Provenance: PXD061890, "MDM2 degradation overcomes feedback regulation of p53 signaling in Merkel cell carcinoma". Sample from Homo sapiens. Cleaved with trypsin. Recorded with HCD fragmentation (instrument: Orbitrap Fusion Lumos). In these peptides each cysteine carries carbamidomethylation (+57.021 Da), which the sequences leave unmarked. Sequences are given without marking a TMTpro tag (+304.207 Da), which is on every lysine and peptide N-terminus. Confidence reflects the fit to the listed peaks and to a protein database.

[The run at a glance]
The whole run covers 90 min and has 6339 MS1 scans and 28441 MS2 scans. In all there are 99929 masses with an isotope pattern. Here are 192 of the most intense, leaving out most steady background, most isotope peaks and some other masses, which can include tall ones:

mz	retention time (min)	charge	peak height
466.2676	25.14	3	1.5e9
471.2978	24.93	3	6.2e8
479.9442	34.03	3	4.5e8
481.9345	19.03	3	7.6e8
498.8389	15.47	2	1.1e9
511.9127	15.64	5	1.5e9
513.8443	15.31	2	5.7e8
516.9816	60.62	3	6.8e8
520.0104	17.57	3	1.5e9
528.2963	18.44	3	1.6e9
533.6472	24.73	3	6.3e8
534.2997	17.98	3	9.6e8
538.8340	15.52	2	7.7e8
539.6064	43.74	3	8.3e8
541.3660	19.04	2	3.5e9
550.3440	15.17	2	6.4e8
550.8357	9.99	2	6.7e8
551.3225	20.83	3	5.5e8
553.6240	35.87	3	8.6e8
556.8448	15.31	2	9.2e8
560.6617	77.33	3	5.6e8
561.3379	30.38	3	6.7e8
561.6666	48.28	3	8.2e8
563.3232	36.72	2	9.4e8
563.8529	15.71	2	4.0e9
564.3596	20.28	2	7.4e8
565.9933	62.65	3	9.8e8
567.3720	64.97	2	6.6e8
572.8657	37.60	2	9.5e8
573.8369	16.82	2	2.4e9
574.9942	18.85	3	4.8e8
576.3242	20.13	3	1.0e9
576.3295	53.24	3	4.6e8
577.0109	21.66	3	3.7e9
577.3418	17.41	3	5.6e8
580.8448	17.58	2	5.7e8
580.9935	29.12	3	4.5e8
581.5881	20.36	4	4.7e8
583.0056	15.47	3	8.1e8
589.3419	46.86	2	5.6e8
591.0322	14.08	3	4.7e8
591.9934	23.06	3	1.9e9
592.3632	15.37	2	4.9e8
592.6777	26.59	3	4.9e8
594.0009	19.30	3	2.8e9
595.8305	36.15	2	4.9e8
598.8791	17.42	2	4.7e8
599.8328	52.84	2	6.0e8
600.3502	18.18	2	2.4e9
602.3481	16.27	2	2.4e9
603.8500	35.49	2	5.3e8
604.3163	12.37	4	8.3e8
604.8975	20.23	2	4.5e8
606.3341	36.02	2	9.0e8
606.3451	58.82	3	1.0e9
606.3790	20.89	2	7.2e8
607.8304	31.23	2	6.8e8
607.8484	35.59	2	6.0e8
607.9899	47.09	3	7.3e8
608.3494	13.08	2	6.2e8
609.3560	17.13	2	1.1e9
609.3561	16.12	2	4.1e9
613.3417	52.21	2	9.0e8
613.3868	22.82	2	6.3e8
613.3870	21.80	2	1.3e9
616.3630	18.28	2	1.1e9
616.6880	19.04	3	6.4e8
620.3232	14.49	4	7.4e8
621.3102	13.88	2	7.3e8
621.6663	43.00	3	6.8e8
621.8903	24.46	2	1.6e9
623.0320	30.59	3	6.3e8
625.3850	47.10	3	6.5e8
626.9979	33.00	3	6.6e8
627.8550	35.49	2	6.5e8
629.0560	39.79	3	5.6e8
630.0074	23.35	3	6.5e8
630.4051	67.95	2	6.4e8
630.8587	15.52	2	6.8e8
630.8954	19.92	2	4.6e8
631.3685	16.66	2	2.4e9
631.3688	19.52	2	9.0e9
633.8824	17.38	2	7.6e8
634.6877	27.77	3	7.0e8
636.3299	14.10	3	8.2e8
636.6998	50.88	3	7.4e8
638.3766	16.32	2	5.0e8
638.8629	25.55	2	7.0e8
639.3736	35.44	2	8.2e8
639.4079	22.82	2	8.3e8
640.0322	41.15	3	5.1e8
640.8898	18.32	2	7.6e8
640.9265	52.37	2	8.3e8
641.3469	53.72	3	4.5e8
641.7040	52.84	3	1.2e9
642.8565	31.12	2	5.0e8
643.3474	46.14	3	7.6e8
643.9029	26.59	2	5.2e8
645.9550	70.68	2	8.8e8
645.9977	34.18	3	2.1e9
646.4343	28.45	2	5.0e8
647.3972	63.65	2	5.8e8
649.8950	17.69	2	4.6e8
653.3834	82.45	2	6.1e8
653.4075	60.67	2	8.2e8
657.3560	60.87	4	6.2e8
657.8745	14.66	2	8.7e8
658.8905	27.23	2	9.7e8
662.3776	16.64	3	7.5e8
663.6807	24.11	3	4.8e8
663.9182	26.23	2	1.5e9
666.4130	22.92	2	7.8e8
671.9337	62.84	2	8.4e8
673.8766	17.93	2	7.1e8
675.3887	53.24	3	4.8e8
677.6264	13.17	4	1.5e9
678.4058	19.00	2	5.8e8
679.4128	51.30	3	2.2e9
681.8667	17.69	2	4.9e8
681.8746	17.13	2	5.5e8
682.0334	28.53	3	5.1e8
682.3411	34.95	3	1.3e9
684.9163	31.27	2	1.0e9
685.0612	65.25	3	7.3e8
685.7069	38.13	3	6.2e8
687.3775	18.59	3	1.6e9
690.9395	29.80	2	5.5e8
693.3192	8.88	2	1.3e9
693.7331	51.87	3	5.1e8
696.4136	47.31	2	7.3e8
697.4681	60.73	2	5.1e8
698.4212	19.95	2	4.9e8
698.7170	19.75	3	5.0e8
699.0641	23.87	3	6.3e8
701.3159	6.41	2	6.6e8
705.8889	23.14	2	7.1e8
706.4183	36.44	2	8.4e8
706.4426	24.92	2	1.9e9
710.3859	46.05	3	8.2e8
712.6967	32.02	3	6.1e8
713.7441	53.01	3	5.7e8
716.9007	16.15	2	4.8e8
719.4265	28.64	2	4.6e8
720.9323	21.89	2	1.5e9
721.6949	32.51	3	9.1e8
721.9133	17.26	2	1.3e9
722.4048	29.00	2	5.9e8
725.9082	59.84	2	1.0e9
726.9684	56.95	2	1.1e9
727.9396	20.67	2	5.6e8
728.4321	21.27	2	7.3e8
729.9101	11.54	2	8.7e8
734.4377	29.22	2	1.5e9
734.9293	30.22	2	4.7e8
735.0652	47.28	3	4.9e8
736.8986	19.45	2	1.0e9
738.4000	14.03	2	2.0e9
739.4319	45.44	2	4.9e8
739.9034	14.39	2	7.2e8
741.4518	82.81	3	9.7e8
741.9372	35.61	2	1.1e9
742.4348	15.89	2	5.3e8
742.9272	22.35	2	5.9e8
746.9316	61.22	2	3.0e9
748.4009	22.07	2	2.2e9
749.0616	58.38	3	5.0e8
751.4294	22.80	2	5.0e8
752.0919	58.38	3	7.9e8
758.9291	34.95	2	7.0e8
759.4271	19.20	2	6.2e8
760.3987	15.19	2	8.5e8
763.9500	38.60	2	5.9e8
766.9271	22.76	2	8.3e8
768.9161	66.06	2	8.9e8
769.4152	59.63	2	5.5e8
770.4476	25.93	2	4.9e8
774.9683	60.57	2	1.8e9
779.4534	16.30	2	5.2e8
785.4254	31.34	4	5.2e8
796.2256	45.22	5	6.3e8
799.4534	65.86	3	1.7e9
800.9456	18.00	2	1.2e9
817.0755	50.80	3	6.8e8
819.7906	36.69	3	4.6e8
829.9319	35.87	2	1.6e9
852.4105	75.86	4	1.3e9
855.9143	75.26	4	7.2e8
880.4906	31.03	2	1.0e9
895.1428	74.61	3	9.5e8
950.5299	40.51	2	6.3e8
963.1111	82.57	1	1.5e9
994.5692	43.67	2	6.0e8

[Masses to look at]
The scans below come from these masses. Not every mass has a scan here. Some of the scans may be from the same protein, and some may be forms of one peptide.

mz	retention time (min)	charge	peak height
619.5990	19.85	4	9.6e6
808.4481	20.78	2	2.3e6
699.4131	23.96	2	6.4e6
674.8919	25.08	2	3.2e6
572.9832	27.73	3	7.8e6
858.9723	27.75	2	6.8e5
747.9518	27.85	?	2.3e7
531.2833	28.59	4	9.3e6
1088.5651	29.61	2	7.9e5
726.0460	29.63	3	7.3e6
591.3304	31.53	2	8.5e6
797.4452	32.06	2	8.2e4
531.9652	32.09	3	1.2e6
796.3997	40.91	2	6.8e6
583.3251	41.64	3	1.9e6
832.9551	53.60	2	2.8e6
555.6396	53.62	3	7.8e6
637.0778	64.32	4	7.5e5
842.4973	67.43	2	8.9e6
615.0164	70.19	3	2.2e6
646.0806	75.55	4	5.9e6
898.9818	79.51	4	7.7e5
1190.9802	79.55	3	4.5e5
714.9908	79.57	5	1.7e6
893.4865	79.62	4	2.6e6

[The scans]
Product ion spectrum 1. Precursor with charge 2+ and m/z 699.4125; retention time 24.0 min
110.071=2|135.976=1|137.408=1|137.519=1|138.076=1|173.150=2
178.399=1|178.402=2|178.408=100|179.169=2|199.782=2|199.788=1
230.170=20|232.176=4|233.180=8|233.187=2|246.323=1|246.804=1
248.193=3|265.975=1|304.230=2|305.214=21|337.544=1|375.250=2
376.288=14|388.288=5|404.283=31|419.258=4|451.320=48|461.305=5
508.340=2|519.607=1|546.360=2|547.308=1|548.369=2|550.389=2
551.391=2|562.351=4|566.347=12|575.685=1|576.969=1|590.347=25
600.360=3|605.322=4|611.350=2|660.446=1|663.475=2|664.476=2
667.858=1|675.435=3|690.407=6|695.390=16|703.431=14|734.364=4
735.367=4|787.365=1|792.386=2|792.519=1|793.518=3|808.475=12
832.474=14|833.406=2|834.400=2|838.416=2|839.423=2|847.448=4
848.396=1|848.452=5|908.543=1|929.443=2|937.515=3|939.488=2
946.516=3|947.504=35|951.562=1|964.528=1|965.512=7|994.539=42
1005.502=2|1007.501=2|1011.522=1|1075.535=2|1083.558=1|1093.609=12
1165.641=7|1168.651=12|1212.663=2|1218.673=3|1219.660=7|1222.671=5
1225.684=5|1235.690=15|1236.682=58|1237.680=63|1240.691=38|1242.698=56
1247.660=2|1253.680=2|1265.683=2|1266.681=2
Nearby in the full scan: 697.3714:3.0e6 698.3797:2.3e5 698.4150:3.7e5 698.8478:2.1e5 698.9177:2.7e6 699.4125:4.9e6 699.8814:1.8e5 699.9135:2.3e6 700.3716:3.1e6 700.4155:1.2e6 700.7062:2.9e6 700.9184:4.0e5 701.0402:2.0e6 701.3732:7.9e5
Assignments: 451.32 y1 +K, 566.35 y2 +D, 695.39 y3 +E, 808.48 y4 +I, 937.52 y5 +E, 994.54 y6 +G, 404.28 b1 +V, 461.31 b2 +G, 590.35 b3 +E, 703.43 b4 +I, 832.47 b5 +E, 947.50 b6 +D, 376.29 a1, 562.35 a3, 675.44 a4, 690.41 p-H2O^2, 305.21 whole tag
Shortlist:
- VGEIEDK [confident]

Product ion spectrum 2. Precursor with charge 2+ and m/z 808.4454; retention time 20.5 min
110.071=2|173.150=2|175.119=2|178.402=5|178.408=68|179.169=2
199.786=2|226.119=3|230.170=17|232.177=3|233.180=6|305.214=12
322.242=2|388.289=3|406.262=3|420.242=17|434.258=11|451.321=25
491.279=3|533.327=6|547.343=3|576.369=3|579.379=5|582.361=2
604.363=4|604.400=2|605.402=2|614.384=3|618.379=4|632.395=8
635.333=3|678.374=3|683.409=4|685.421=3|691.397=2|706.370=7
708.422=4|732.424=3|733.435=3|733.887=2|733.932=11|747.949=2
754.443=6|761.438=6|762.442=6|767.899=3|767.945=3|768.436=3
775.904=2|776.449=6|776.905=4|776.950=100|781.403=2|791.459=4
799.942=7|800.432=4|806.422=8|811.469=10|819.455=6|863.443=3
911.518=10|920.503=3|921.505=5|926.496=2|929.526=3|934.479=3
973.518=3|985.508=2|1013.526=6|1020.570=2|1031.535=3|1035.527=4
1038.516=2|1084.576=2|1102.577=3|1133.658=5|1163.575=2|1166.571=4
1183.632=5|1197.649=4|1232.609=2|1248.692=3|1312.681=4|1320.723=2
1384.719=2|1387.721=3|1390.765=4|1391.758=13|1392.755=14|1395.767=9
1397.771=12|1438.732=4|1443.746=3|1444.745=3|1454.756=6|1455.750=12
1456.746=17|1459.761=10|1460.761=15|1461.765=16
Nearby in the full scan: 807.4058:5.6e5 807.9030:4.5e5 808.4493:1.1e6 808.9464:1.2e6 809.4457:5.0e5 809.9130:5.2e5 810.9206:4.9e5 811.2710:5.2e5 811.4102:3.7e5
Assignments: 451.32 y1 +K, 579.38 y2 +Q, 708.42 y3 +E, 420.24 b1 +D, 533.33 b2 +L, 632.40 b3 +V, 761.44 b4 +E, 691.40 y3-NH3, 791.46 y4-CH4SO, 920.50 y5-CH4SO, 614.38 b3-H2O, 973.52 b6-CH4SO, 604.40 a3, 776.45 p-CH4SO^2, 799.94 p-NH3^2, 305.21 whole tag
Shortlist:
- DLVEM(+15.99)EQK [fairly confident]

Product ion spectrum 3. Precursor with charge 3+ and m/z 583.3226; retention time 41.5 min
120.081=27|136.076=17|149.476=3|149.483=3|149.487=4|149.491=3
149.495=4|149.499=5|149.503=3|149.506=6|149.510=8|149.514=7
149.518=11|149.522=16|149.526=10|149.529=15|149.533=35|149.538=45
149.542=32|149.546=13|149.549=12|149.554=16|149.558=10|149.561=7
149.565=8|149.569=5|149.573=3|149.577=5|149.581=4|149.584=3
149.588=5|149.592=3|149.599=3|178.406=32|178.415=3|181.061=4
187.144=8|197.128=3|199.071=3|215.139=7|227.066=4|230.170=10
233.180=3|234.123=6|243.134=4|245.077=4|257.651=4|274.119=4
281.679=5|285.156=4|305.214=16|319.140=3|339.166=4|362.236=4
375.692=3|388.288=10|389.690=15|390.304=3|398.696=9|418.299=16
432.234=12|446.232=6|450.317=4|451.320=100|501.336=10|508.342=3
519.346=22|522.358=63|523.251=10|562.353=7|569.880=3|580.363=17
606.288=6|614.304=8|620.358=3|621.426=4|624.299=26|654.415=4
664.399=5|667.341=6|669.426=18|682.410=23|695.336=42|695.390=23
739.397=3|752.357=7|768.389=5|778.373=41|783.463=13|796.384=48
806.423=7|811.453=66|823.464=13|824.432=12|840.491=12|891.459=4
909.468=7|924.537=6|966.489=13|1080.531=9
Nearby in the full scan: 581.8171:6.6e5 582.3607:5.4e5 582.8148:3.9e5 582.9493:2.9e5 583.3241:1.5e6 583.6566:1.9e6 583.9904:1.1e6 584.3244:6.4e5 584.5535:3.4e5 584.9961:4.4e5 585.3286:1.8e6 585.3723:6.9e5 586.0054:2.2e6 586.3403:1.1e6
Assignments: 451.32 y1 +K, 580.36 y2 +E, 695.39 y3 +D, 824.43 y4 +E, 418.30 b1 +L, 519.35 b2 +T, 682.41 b3 +Y, 811.45 b4 +E, 924.54 b5 +I, 562.35 y2-H2O, 281.68 y2-H2O^2, 806.42 y4-H2O, 501.34 b2-H2O, 664.40 b3-H2O, 390.30 a1, 654.42 a3, 783.46 a4, 136.08 imm. Y, 305.21 whole tag
Shortlist:
- LTYEIEDEK [fairly confident]

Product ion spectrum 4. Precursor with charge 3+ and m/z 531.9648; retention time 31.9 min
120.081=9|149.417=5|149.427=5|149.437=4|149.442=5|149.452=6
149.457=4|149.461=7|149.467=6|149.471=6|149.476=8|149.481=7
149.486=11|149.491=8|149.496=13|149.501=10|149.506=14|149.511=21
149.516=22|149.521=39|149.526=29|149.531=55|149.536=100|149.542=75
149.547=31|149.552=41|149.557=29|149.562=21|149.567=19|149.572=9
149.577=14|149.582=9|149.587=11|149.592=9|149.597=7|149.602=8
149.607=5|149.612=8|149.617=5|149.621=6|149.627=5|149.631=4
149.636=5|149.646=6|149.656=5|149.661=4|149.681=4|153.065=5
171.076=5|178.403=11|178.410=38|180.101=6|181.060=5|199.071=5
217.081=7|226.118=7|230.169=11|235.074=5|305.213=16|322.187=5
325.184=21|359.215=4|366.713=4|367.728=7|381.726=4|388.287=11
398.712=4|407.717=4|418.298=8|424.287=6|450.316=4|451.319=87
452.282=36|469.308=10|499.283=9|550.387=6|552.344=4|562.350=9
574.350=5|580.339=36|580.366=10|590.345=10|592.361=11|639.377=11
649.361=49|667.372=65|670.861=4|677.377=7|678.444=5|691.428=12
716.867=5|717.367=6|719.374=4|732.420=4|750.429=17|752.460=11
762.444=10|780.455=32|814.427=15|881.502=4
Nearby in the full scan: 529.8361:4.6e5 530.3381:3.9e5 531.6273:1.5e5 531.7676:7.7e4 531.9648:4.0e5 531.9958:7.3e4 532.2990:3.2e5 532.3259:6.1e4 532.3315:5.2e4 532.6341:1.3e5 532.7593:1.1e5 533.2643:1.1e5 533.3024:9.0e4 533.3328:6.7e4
Assignments: 451.32 y1 +K, 580.37 y2 +E, 814.43 y4 +M(+15.99)S, 407.72 y4^2, 452.28 b1 +F, 580.34 b2 +Q, 667.37 b3 +S, 780.46 b4 +L, 562.35 y2-H2O, 750.43 y4-CH4SO, 398.71 y4-H2O^2, 649.36 b3-H2O, 762.44 b4-H2O, 424.29 a1, 552.34 a2, 639.38 a3, 752.46 a4, 120.08 imm. F, 305.21 whole tag
Shortlist:
- FQSLM(+15.99)SEK [confident]

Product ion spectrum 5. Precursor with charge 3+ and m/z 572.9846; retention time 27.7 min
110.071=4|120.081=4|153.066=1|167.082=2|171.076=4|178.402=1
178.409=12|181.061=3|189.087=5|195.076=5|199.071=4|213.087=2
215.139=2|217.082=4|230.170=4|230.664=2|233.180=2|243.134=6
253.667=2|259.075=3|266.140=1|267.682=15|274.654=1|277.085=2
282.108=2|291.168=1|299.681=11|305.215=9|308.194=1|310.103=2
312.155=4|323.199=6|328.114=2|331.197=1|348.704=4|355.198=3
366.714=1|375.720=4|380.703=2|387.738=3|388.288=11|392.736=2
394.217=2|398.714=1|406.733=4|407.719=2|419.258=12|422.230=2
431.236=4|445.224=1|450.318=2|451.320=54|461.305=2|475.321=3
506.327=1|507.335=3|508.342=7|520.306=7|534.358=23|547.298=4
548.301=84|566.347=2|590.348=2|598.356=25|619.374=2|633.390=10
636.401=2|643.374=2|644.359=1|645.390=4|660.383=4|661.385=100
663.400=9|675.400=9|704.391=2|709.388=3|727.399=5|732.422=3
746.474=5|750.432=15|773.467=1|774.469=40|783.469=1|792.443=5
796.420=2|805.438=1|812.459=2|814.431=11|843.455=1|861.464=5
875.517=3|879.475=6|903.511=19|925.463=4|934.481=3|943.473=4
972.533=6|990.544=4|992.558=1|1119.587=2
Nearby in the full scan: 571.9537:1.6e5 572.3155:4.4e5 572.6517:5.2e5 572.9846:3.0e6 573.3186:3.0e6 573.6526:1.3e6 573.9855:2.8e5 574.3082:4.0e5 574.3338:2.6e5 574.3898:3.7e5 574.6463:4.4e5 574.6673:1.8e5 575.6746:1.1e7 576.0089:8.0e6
Assignments: 451.32 y1 +K, 598.36 y2 +M(+15.99), 299.68 y2^2, 727.40 y3 +E, 814.43 y4 +S, 407.72 y4^2, 943.47 y5 +E, 419.26 b1 +N, 548.30 b2 +E, 661.39 b3 +L, 774.47 b4 +L, 903.51 b5 +E, 990.54 b6 +S, 1119.59 b7 +E, 534.36 y2-CH4SO, 267.68 y2-CH4SO^2, 291.17 y2-NH3^2, 663.40 y3-CH4SO, 709.39 y3-H2O, 355.20 y3-H2O^2, 750.43 y4-CH4SO, 796.42 y4-H2O, 375.72 y4-CH4SO^2, 398.71 y4-H2O^2, 879.48 y5-CH4SO, 925.46 y5-H2O, 992.56 y6-CH4SO, 643.37 b3-H2O, 644.36 b3-NH3, 972.53 b6-H2O, 520.31 a2, 633.39 a3, 746.47 a4, 875.52 a5, 189.09 int ES-CO, 199.07 int ES-H2O, 215.14 int EL-CO, 217.08 int ES, 243.13 int EL, 259.08 int EM(+15.99)-H2O, 277.09 int EM(+15.99), 305.22 whole tag
Shortlist:
- NELLESEM(+15.99)K [confident]

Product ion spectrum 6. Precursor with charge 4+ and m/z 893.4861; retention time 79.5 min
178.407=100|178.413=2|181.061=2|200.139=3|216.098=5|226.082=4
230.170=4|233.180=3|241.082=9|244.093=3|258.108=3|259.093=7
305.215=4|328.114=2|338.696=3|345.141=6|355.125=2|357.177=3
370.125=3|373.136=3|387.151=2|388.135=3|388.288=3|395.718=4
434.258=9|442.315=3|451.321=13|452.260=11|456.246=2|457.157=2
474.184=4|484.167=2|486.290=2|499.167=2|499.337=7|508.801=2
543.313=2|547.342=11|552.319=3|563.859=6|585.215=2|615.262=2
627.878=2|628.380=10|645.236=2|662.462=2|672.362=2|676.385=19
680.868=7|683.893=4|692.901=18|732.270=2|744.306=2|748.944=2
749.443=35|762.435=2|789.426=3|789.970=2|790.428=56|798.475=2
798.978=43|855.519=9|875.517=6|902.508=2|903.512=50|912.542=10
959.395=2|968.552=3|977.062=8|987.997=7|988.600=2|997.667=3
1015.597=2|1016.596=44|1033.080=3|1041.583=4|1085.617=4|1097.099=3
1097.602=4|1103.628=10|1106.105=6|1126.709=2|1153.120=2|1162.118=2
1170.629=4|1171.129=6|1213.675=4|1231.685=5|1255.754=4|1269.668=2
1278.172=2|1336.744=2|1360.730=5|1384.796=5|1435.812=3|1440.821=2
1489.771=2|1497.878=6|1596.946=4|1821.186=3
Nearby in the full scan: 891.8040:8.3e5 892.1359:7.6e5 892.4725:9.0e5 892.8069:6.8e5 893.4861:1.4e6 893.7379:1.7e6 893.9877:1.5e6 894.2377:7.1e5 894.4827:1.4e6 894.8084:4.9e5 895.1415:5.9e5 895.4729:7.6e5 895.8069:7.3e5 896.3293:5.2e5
Assignments: 451.32 y1 +K, 442.32 y2^2 +K, 997.67 y3 +N, 499.34 y3^2, 1126.71 y4 +E, 563.86 y4^2, 1255.75 y5 +E, 628.38 y5^2, 1384.80 y6 +E, 692.90 y6^2, 1497.88 y7 +L, 749.44 y7^2, 1596.95 y8 +V, 798.98 y8^2, 855.52 y9^2 +I, 912.54 y10^2 +N, 977.06 y11^2 +E, 1041.58 y12^2 +E, 1106.11 y13^2 +E, 1170.63 y14^2 +E, 1278.17 y16^2 +SQ, 434.26 b1 +E, 547.34 b2 +L, 676.39 b3 +E, 790.43 b4 +N, 903.51 b5 +L, 1016.60 b6 +L, 1103.63 b7 +S, 1231.69 b8 +Q, 1360.73 b9 +E, 1489.77 b10 +E, 683.89 y6-H2O^2, 789.97 y8-H2O^2, 968.55 y11-NH3^2, 1033.08 y12-NH3^2, 1097.10 y13-H2O^2, 1097.60 y13-NH3^2, 1162.12 y14-NH3^2, 1269.67 y16-NH3^2, 1085.62 b7-H2O, 1213.68 b8-H2O, 762.44 a4, 875.52 a5, 988.60 a6, 216.10 int SQ, 226.08 int EN-H2O, 241.08 int EE-H2O, 244.09 int EN, 258.11 int QE, 259.09 int EE, 345.14 int SQE, 355.13 int EEN-H2O, 357.18 int LEN, 370.13 int EEE-H2O, 373.14 int EEN, 387.15 int QEE, 388.14 int EEE, 456.25 int ENIV, 474.18 int SQEE, 305.22 whole tag, 1171.13 y14^2 iso1
Shortlist:
- ELENLLSQEEEENIVLEEENKK [confident]

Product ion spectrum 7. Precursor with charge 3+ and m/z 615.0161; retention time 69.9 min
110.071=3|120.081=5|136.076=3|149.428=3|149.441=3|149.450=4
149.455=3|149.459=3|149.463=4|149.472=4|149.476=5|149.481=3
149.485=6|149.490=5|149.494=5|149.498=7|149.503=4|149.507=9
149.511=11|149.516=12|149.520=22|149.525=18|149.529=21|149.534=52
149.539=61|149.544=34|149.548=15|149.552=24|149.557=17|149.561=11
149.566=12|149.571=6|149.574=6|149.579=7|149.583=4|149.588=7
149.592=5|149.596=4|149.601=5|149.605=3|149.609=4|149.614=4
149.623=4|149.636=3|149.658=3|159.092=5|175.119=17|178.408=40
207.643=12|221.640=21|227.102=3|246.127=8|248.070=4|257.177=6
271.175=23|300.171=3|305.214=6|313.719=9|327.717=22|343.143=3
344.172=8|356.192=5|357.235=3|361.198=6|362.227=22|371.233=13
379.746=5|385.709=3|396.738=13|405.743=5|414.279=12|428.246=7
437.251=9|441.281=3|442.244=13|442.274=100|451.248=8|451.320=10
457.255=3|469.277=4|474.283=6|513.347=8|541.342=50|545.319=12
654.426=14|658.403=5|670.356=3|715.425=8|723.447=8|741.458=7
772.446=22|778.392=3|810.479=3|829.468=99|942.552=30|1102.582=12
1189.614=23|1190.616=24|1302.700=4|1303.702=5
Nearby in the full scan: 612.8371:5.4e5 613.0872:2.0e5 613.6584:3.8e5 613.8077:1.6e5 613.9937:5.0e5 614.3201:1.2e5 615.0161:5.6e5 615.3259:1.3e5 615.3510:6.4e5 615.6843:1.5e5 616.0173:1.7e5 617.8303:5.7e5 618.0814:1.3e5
Assignments: 175.12 y1 +R, 361.20 y2 +W, 474.28 y3 +L, 545.32 y4 +A, 658.40 y5 +L, 715.43 y6 +G, 772.45 y7 +G, 829.47 y8 +G, 942.55 y9 +L, 1102.58 y10 +C, 1189.61 y11 +S, 1302.70 y12 +L, 442.27 b1 +H, 221.64 b1^2, 541.34 b2 +V, 271.18 b2^2, 654.43 b3 +L, 327.72 b3^2, 741.46 b4 +S, 371.23 b4^2, 451.25 b5^2 +C, 344.17 y2-NH3, 457.26 y3-NH3, 723.45 b4-H2O, 362.23 b4-H2O^2, 442.24 b5-H2O^2, 414.28 a1, 513.35 a2, 248.07 int SC, 300.17 int LW, 110.07 imm. H, 159.09 imm. W, 305.21 whole tag, 1190.62 y11 iso1, 1303.70 y12 iso1
Shortlist:
- HVLSCLGGGLALWR [confident]

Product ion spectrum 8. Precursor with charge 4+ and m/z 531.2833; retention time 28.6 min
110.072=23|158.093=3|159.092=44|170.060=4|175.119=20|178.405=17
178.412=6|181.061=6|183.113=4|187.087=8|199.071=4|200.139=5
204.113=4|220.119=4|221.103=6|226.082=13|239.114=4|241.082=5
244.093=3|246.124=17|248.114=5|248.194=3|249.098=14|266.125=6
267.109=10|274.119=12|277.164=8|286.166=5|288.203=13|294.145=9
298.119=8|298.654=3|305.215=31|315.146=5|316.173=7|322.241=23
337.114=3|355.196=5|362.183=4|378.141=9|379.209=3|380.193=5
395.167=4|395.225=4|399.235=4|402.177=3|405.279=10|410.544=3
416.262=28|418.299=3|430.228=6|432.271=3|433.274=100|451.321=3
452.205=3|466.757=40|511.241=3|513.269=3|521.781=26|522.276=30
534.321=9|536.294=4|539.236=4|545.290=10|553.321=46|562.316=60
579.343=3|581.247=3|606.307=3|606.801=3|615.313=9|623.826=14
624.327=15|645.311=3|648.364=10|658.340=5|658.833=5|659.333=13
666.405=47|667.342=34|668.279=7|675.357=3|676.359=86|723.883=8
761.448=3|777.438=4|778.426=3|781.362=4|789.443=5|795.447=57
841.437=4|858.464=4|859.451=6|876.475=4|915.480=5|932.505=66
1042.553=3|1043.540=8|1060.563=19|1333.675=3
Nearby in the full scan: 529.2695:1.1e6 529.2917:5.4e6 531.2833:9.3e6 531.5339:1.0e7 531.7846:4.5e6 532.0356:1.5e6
Assignments: 175.12 y1 +R, 288.20 y2 +L, 416.26 y3 +Q, 553.32 y4 +H, 277.16 y4^2, 666.41 y5 +L, 795.45 y6 +E, 932.51 y7 +H, 466.76 y7^2, 1060.56 y8 +Q, 623.83 y9^2 +W, 1333.68 y10 +S, 667.34 y10^2, 723.88 y11^2 +L, 433.27 b1 +Q, 562.32 b2 +E, 676.36 b3 +N, 789.44 b4 +L, 876.48 b5 +S, 158.09 y1-NH3, 399.24 y3-NH3, 536.29 y4-NH3, 777.44 y6-H2O, 778.43 y6-NH3, 915.48 y7-NH3, 1042.55 y8-H2O, 1043.54 y8-NH3, 521.78 y8-H2O^2, 522.28 y8-NH3^2, 615.31 y9-NH3^2, 658.83 y10-NH3^2, 545.29 b2-NH3, 659.33 b3-NH3, 858.46 b5-H2O, 859.45 b5-NH3, 405.28 a1, 534.32 a2, 648.36 a3, 761.45 a4, 226.08 int EN-H2O, 239.11 int HE-CO, 244.09 int EN, 246.12 int SW-CO, 249.10 int HE-H2O, 266.13 int QH, 267.11 int HE, 274.12 int SW, 315.15 int WQ, 362.18 int HEL-H2O, 379.21 int LHQ, 380.19 int HEL, 395.17 int QHE, 402.18 int SWQ, 452.21 int WQH, 539.24 int SWQH, 581.25 int WQHE, 110.07 imm. H, 159.09 imm. W, 305.22 whole tag, 624.33 y9^2 iso1
Shortlist:
- QENLSWQHELHQLR [confident]

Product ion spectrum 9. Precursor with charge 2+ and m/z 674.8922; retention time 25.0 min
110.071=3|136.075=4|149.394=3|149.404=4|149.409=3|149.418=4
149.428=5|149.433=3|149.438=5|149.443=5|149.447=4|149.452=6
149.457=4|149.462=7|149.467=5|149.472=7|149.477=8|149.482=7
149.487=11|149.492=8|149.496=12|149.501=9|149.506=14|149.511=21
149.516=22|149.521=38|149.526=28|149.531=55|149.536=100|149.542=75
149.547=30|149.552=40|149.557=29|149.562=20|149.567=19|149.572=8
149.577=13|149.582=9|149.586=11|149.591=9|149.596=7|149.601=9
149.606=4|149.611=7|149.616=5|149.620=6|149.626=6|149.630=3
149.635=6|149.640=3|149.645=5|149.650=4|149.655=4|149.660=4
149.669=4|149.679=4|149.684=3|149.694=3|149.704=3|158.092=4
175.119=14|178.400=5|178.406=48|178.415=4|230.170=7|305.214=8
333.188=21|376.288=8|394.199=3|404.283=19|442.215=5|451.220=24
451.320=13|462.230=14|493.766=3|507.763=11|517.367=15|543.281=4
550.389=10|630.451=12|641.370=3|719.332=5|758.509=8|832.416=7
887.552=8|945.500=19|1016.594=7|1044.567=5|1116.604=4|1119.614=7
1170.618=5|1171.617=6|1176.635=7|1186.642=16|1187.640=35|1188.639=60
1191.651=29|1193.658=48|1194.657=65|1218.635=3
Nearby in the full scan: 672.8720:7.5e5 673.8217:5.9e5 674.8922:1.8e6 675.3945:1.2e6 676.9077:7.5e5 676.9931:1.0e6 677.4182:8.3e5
Assignments: 175.12 y1 +R, 333.19 y3 +GT, 462.23 y4 +E, 719.33 y6 +QE, 832.42 y7 +L, 945.50 y8 +L, 404.28 b1 +V, 517.37 b2 +L, 630.45 b3 +L, 758.51 b4 +Q, 887.55 b5 +E, 1016.59 b6 +E, 158.09 y1-NH3, 376.29 a1, 305.21 whole tag
Shortlist:
- VLLQEEGTR [fairly confident]

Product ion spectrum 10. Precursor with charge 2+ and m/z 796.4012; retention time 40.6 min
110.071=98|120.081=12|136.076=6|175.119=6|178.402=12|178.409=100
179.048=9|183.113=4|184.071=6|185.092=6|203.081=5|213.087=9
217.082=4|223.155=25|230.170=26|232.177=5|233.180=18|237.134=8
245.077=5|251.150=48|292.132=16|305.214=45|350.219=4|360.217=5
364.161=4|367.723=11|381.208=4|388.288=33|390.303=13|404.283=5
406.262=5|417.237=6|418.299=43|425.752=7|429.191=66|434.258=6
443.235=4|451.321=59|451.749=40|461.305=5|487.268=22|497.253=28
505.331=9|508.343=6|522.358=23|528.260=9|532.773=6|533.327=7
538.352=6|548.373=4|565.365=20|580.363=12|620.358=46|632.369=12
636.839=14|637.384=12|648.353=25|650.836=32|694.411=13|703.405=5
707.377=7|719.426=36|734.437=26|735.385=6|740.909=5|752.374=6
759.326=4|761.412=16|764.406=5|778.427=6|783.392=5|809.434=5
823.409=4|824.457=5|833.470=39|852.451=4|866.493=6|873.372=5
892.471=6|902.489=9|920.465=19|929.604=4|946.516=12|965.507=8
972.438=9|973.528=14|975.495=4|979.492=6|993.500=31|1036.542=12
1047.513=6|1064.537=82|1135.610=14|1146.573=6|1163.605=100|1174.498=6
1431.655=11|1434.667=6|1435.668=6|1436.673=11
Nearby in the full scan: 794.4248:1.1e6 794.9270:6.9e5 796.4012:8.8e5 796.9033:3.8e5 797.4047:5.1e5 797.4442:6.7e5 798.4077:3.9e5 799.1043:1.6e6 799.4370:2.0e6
Assignments: 179.05 y1 +C, 292.13 y2 +L, 429.19 y3 +H, 528.26 y4 +V, 759.33 y6 +CA, 873.37 y7 +N, 972.44 y8 +V, 1174.50 y10 +SD, 418.30 b1 +I, 505.33 b2 +S, 620.36 b3 +D, 719.43 b4 +V, 833.47 b5 +N, 993.50 b6 +C, 1064.54 b7 +A, 1163.61 b8 +V, 650.84 b9^2 +H, 707.38 b10^2 +L, 975.50 b6-H2O, 1047.51 b7-NH3, 1146.57 b8-NH3, 390.30 a1, 965.51 a6, 1036.54 a7, 1135.61 a8, 223.16 int HL-CO, 237.13 int VH, 251.15 int HL, 350.22 int VHL, 110.07 imm. H, 305.21 whole tag
Shortlist:
- ISDVNCAVHLC [confident]

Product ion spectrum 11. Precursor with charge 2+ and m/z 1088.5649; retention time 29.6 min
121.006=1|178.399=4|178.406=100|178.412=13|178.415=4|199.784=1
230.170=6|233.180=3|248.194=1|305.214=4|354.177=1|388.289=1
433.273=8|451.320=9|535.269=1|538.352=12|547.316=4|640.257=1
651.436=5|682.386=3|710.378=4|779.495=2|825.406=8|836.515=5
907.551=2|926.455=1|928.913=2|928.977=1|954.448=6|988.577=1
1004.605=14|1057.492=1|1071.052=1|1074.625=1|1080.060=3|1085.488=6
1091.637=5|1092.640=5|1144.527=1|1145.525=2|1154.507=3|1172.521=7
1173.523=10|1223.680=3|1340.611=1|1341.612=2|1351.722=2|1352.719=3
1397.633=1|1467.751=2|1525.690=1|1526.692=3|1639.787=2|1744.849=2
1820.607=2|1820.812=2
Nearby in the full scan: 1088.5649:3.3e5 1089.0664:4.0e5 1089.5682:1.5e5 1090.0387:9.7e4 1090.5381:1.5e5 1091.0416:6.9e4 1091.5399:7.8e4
Assignments: 451.32 y1 +K, 538.35 y2 +S, 651.44 y3 +I, 779.50 y4 +Q, 836.52 y5 +G, 907.55 y6 +A, 1004.61 y7 +P, 1091.64 y8 +S, 1351.72 y10 +EM, 433.27 b1 +Q, 547.32 b2 +N, 710.38 b3 +Y, 825.41 b4 +D, 954.45 b5 +E, 1085.49 b6 +M, 1172.52 b7 +S, 1340.61 b9 +PA, 1397.63 b10 +G, 1525.69 b11 +Q, 1154.51 b7-H2O, 682.39 a3, 926.46 a5, 1057.49 a6, 1144.53 a7, 1080.06 p-NH3^2, 354.18 int PAGQ, 305.21 whole tag, 1092.64 y8 iso1, 1173.52 b7 iso1, 1352.72 y10 iso1
Shortlist:
- QNYDEMSPAGQISK [confident]

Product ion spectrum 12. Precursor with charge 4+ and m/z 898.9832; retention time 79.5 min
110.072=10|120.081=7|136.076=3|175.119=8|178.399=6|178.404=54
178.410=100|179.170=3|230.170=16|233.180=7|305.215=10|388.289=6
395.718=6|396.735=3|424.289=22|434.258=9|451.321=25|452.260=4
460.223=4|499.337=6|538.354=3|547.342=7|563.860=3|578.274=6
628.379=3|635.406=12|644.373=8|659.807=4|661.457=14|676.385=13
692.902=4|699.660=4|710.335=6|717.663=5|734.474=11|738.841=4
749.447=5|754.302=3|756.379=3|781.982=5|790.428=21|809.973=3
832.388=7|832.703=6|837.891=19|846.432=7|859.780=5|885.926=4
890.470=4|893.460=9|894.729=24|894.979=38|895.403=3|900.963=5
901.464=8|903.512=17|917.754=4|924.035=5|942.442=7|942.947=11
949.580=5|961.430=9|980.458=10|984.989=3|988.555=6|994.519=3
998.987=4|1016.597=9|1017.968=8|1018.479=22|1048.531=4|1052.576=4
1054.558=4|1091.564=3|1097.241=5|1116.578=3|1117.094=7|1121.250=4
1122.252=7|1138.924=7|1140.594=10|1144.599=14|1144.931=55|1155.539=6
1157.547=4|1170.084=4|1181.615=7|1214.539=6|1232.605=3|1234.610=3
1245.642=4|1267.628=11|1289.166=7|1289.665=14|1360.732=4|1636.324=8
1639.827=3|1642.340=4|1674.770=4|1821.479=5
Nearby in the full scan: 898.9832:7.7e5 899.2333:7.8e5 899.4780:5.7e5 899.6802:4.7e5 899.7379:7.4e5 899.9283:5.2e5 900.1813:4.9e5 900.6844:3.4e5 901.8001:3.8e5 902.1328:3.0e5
Relative to scan 6, this peptide measures about 21.99 Da heavier. Shared peaks include scan 6's b6, b9, y1, y3^2, y4^2, y5^2, y6^2 and y7^2. Shifted by that mass, divided by the ion's charge: that scan's y12^2 to 1052.58, y13^2 to 1117.09, y14^2 to 1181.62, y16^2 to 1289.17.
Assignments: 451.32 y1 +K, 499.34 y3^2 +NK, 563.86 y4^2 +E, 628.38 y5^2 +E, 692.90 y6^2 +E, 749.45 y7^2 +L, 1052.58 y12^2, 1117.09 y13^2 +E, 1181.62 y14^2 +E, 1245.64 y15^2 +Q, 1289.17 y16^2 +S, 859.78 y16^3, 434.26 b1 +E, 547.34 b2 +L, 676.39 b3 +E, 790.43 b4 +N, 903.51 b5 +L, 1016.60 b6 +L, 1360.73 b9 +SQE, 894.73 p-NH3^4, 305.22 whole tag, 894.98 p-NH3^4 iso1, 1289.67 y16^2 iso1
Shortlist:
- ELENLLSQEEEENIVLEEENKK + a sodium ion in place of a proton (+21.982 Da) (site open) [fairly confident]

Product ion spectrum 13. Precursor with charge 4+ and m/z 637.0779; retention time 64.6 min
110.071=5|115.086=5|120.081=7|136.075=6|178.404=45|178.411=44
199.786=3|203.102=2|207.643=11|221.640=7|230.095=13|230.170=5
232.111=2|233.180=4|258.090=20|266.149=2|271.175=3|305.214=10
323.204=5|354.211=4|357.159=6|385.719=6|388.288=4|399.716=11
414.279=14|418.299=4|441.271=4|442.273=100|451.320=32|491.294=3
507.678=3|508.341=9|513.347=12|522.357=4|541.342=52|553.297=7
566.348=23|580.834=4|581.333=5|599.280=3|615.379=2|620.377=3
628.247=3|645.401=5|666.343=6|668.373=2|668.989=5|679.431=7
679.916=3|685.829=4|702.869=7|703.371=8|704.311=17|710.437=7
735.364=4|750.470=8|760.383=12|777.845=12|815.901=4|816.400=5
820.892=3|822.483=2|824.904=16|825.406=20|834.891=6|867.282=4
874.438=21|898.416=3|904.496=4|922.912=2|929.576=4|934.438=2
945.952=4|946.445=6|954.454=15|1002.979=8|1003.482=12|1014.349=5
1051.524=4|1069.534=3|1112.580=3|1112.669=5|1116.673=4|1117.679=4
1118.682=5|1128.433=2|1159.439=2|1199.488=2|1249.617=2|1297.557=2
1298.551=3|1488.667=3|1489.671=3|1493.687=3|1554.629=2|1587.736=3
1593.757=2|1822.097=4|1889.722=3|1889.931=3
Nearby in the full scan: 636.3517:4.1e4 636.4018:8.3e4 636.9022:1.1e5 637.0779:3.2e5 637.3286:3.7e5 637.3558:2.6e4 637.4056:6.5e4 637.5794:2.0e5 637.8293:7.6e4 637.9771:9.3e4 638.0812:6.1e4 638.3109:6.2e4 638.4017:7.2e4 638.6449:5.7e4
Assignments: 451.32 y1 +K, 566.35 y2 +D, 679.43 y3 +L, 750.47 y4 +A, 702.87 y9^2, 760.38 y10^2 +D, 824.90 y11^2 +E, 874.44 y12^2 +V, 954.45 y13^2 +C, 1002.98 y14^2 +P, 442.27 b1 +H, 221.64 b1^2, 541.34 b2 +V, 271.18 b2^2, 399.72 b4^2 +PC, 704.31 b9^2, 777.85 b10^2 +F, 898.42 b12^2 +IQ, 815.90 y11-H2O^2, 414.28 a1, 513.35 a2, 230.10 int PC-CO, 258.09 int PC, 357.16 int VPC, 110.07 imm. H, 120.08 imm. F, 305.21 whole tag, 703.37 y9^2 iso1, 816.40 y11-H2O^2 iso1, 825.41 y11^2 iso1, 1003.48 y14^2 iso1
Shortlist:
- HVPCVEDEDFIQALDK with a sodium ion in place of a proton (+21.982 Da); the site is not settled [fairly confident]

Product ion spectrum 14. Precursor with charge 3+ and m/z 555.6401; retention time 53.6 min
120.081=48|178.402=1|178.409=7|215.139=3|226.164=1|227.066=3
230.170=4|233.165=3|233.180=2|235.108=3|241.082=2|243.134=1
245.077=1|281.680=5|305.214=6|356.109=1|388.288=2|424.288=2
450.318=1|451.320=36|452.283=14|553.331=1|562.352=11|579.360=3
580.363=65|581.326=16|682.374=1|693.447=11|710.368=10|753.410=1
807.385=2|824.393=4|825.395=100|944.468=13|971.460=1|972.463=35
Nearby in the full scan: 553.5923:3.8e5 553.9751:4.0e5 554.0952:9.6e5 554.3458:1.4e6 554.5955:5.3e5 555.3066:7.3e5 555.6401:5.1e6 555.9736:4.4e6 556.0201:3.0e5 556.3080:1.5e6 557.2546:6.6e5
Assignments: 451.32 y1 +K, 226.16 y1^2, 580.36 y2 +E, 693.45 y3 +I, 452.28 b1 +F, 581.33 b2 +E, 710.37 b3 +E, 825.40 b4 +D, 972.46 b5 +F, 562.35 y2-H2O, 281.68 y2-H2O^2, 807.39 b4-H2O, 424.29 a1, 553.33 a2, 682.37 a3, 944.47 a5, 215.14 int IE-CO, 227.07 int ED-H2O, 243.13 int IE, 245.08 int ED, 120.08 imm. F, 305.21 whole tag
Shortlist:
- FEEDFIEK [confident]

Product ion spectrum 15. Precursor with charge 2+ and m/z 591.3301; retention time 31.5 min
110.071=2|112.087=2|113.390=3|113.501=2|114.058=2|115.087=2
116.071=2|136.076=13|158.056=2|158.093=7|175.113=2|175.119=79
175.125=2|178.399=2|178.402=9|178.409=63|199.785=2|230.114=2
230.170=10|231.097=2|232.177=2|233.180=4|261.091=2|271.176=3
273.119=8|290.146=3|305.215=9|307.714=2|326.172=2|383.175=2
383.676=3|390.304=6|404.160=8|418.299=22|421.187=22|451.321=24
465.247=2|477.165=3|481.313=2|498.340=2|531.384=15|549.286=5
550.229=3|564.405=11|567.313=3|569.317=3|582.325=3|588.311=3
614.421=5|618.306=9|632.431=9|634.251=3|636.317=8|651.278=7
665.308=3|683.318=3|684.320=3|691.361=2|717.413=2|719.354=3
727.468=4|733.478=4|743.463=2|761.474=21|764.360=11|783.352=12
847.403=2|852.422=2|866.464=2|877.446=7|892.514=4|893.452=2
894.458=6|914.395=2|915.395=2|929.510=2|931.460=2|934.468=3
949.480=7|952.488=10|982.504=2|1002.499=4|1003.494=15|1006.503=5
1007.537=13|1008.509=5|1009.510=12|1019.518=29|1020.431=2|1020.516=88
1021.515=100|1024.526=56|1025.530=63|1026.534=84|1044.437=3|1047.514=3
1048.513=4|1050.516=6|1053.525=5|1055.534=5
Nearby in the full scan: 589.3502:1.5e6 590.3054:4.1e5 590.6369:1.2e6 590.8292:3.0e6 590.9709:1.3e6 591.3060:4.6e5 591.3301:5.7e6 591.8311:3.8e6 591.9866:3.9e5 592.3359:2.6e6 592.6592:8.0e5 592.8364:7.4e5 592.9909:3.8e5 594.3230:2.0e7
Assignments: 175.12 y1 +R, 290.15 y2 +D, 421.19 y3 +M, 550.23 y4 +E, 651.28 y5 +T, 764.36 y6 +I, 418.30 b1 +L, 531.38 b2 +I, 632.43 b3 +T, 761.47 b4 +E, 892.51 b5 +M, 1007.54 b6 +D, 158.09 y1-NH3, 273.12 y2-NH3, 404.16 y3-NH3, 634.25 y5-NH3, 614.42 b3-H2O, 743.46 b4-H2O, 390.30 a1, 733.48 a4, 582.33 p-H2O^2, 477.17 int TEMD, 112.09 imm. R-NH3, 305.22 whole tag
Shortlist:
- LITEMDR [confident]
Likely interfering peptide: EDSM(+15.99)MEYLK, charge 3, m/z 590.64; its peaks: 451.32 y1, 549.29 b2, 564.41 y2, 636.32 b3, 727.47 y3, 783.35 b4, 914.40 b5

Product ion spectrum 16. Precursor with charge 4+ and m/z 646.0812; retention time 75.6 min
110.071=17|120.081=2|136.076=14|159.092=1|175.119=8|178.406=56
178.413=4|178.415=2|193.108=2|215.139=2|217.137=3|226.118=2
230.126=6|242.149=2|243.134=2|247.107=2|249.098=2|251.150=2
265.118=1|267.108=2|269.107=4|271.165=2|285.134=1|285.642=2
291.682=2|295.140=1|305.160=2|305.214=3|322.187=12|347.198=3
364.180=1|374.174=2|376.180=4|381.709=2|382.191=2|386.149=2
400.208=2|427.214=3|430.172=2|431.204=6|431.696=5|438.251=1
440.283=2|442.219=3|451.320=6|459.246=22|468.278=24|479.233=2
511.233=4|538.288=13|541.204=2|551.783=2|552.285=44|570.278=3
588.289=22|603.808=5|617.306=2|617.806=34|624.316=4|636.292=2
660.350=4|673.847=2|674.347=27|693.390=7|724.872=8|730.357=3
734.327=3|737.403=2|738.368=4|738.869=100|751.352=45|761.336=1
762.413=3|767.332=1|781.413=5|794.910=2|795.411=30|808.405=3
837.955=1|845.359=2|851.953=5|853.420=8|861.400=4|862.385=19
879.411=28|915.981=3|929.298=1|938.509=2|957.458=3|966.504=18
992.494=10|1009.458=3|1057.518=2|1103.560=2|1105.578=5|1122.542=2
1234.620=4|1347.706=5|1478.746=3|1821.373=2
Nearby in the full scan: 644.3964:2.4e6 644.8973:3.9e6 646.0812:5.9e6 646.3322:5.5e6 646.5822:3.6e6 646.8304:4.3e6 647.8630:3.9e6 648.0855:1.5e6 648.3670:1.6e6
Assignments: 175.12 y1 +R, 322.19 y2 +F, 459.25 y3 +H, 230.13 y3^2, 588.29 y4 +E, 751.35 y5 +Y, 376.18 y5^2, 879.41 y6 +Q, 992.49 y7 +L, 1105.58 y8 +L, 1478.75 y11 +MLE, 808.41 y12^2 +H, 1057.52 y16^2, 468.28 b1 +Y, 693.39 b3 +PQ, 853.42 b4 +C, 966.50 b5 +L, 1103.56 b6 +H, 552.29 b6^2, 617.81 b7^2 +M, 674.35 b8^2 +L, 738.87 b9^2 +E, 795.41 b10^2 +L, 851.95 b11^2 +L, 915.98 b12^2 +Q, 305.16 y2-NH3, 442.22 y3-NH3, 570.28 y4-H2O, 285.64 y4-H2O^2, 734.33 y5-NH3, 861.40 y6-H2O, 862.39 y6-NH3, 431.20 y6-H2O^2, 431.70 y6-NH3^2, 730.36 b9-NH3^2, 440.28 a1, 938.51 a5, 215.14 int LE-CO, 226.12 int PQ, 242.15 int LQ, 243.13 int LE, 249.10 int EH-H2O, 251.15 int LH, 267.11 int EH, 269.11 int HM, 285.13 int HF, 374.17 int MLE, 382.19 int LHM, 386.15 int PQC, 430.17 int YEH, 511.23 int HMLE, 636.29 int PQCLH, 767.33 int PQCLHM, 110.07 imm. H, 120.08 imm. F, 136.08 imm. Y, 305.21 whole tag
Shortlist:
- YPQCLHMLELLQYEHFR [confident]

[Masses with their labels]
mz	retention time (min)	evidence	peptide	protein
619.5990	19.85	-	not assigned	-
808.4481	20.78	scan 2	DLVEM(+15.99)EQK	GOLGB1
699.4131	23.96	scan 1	VGEIEDK	GOLGB1
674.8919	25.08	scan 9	VLLQEEGTR	DSP
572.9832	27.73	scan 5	NELLESEM(+15.99)K	GOLGB1
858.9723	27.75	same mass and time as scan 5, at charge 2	NELLESEM(+15.99)K	GOLGB1
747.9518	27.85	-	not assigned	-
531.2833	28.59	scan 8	QENLSWQHELHQLR	GOLGB1
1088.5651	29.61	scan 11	QNYDEMSPAGQISK	GOLGB1
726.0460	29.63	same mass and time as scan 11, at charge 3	QNYDEMSPAGQISK	GOLGB1
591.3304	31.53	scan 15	LITEMDR	GOLGB1
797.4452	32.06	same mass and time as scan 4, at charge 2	FQSLM(+15.99)SEK	GOLGB1
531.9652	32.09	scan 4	FQSLM(+15.99)SEK	GOLGB1
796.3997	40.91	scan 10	ISDVNCAVHLC	UPF2
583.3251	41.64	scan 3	LTYEIEDEK	DSP
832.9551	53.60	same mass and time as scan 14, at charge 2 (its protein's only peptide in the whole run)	FEEDFIEK	SNX33 (rests on one peptide)
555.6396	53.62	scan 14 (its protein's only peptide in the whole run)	FEEDFIEK	SNX33 (rests on one peptide)
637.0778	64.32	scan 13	HVPCVEDEDFIQALDK plus a sodium ion in place of a proton (+21.982 Da), site not determined	UPF2
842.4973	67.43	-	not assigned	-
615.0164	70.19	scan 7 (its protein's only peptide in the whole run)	HVLSCLGGGLALWR	IRF3 (rests on one peptide)
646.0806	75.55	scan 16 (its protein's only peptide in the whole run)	YPQCLHMLELLQYEHFR	MED31 (rests on one peptide)
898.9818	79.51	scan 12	ELENLLSQEEEENIVLEEENKK, carrying a sodium ion in place of a proton (+21.982 Da) at an undetermined site	GOLGB1
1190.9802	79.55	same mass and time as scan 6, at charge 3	ELENLLSQEEEENIVLEEENKK	GOLGB1
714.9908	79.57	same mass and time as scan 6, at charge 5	ELENLLSQEEEENIVLEEENKK	GOLGB1
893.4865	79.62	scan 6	ELENLLSQEEEENIVLEEENKK	GOLGB1

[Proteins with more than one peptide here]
- Scans 1, 2, 4, 5, 6, 8, 11, 12 and 15: 8 peptides of Golgin subfamily B member 1 (GOLGB1, Q14789). These scans cover residues 961-974, 1551-1557, 1742-1749, 1951-1959, 2412-2433, 2673-2679, 2711-2718 and 2940-2953 of its 3259 residues.
- Scans 3 and 9: 2 peptides of Desmoplakin (DSP, P15924). These scans cover residues 1114-1122 and 1176-1184 of its 2871 residues.
- Scans 10 and 13: 2 peptides of Regulator of nonsense transcripts 2 (UPF2, Q9HAU5). These scans cover residues 216-226 and 1104-1119 of its 1272 residues.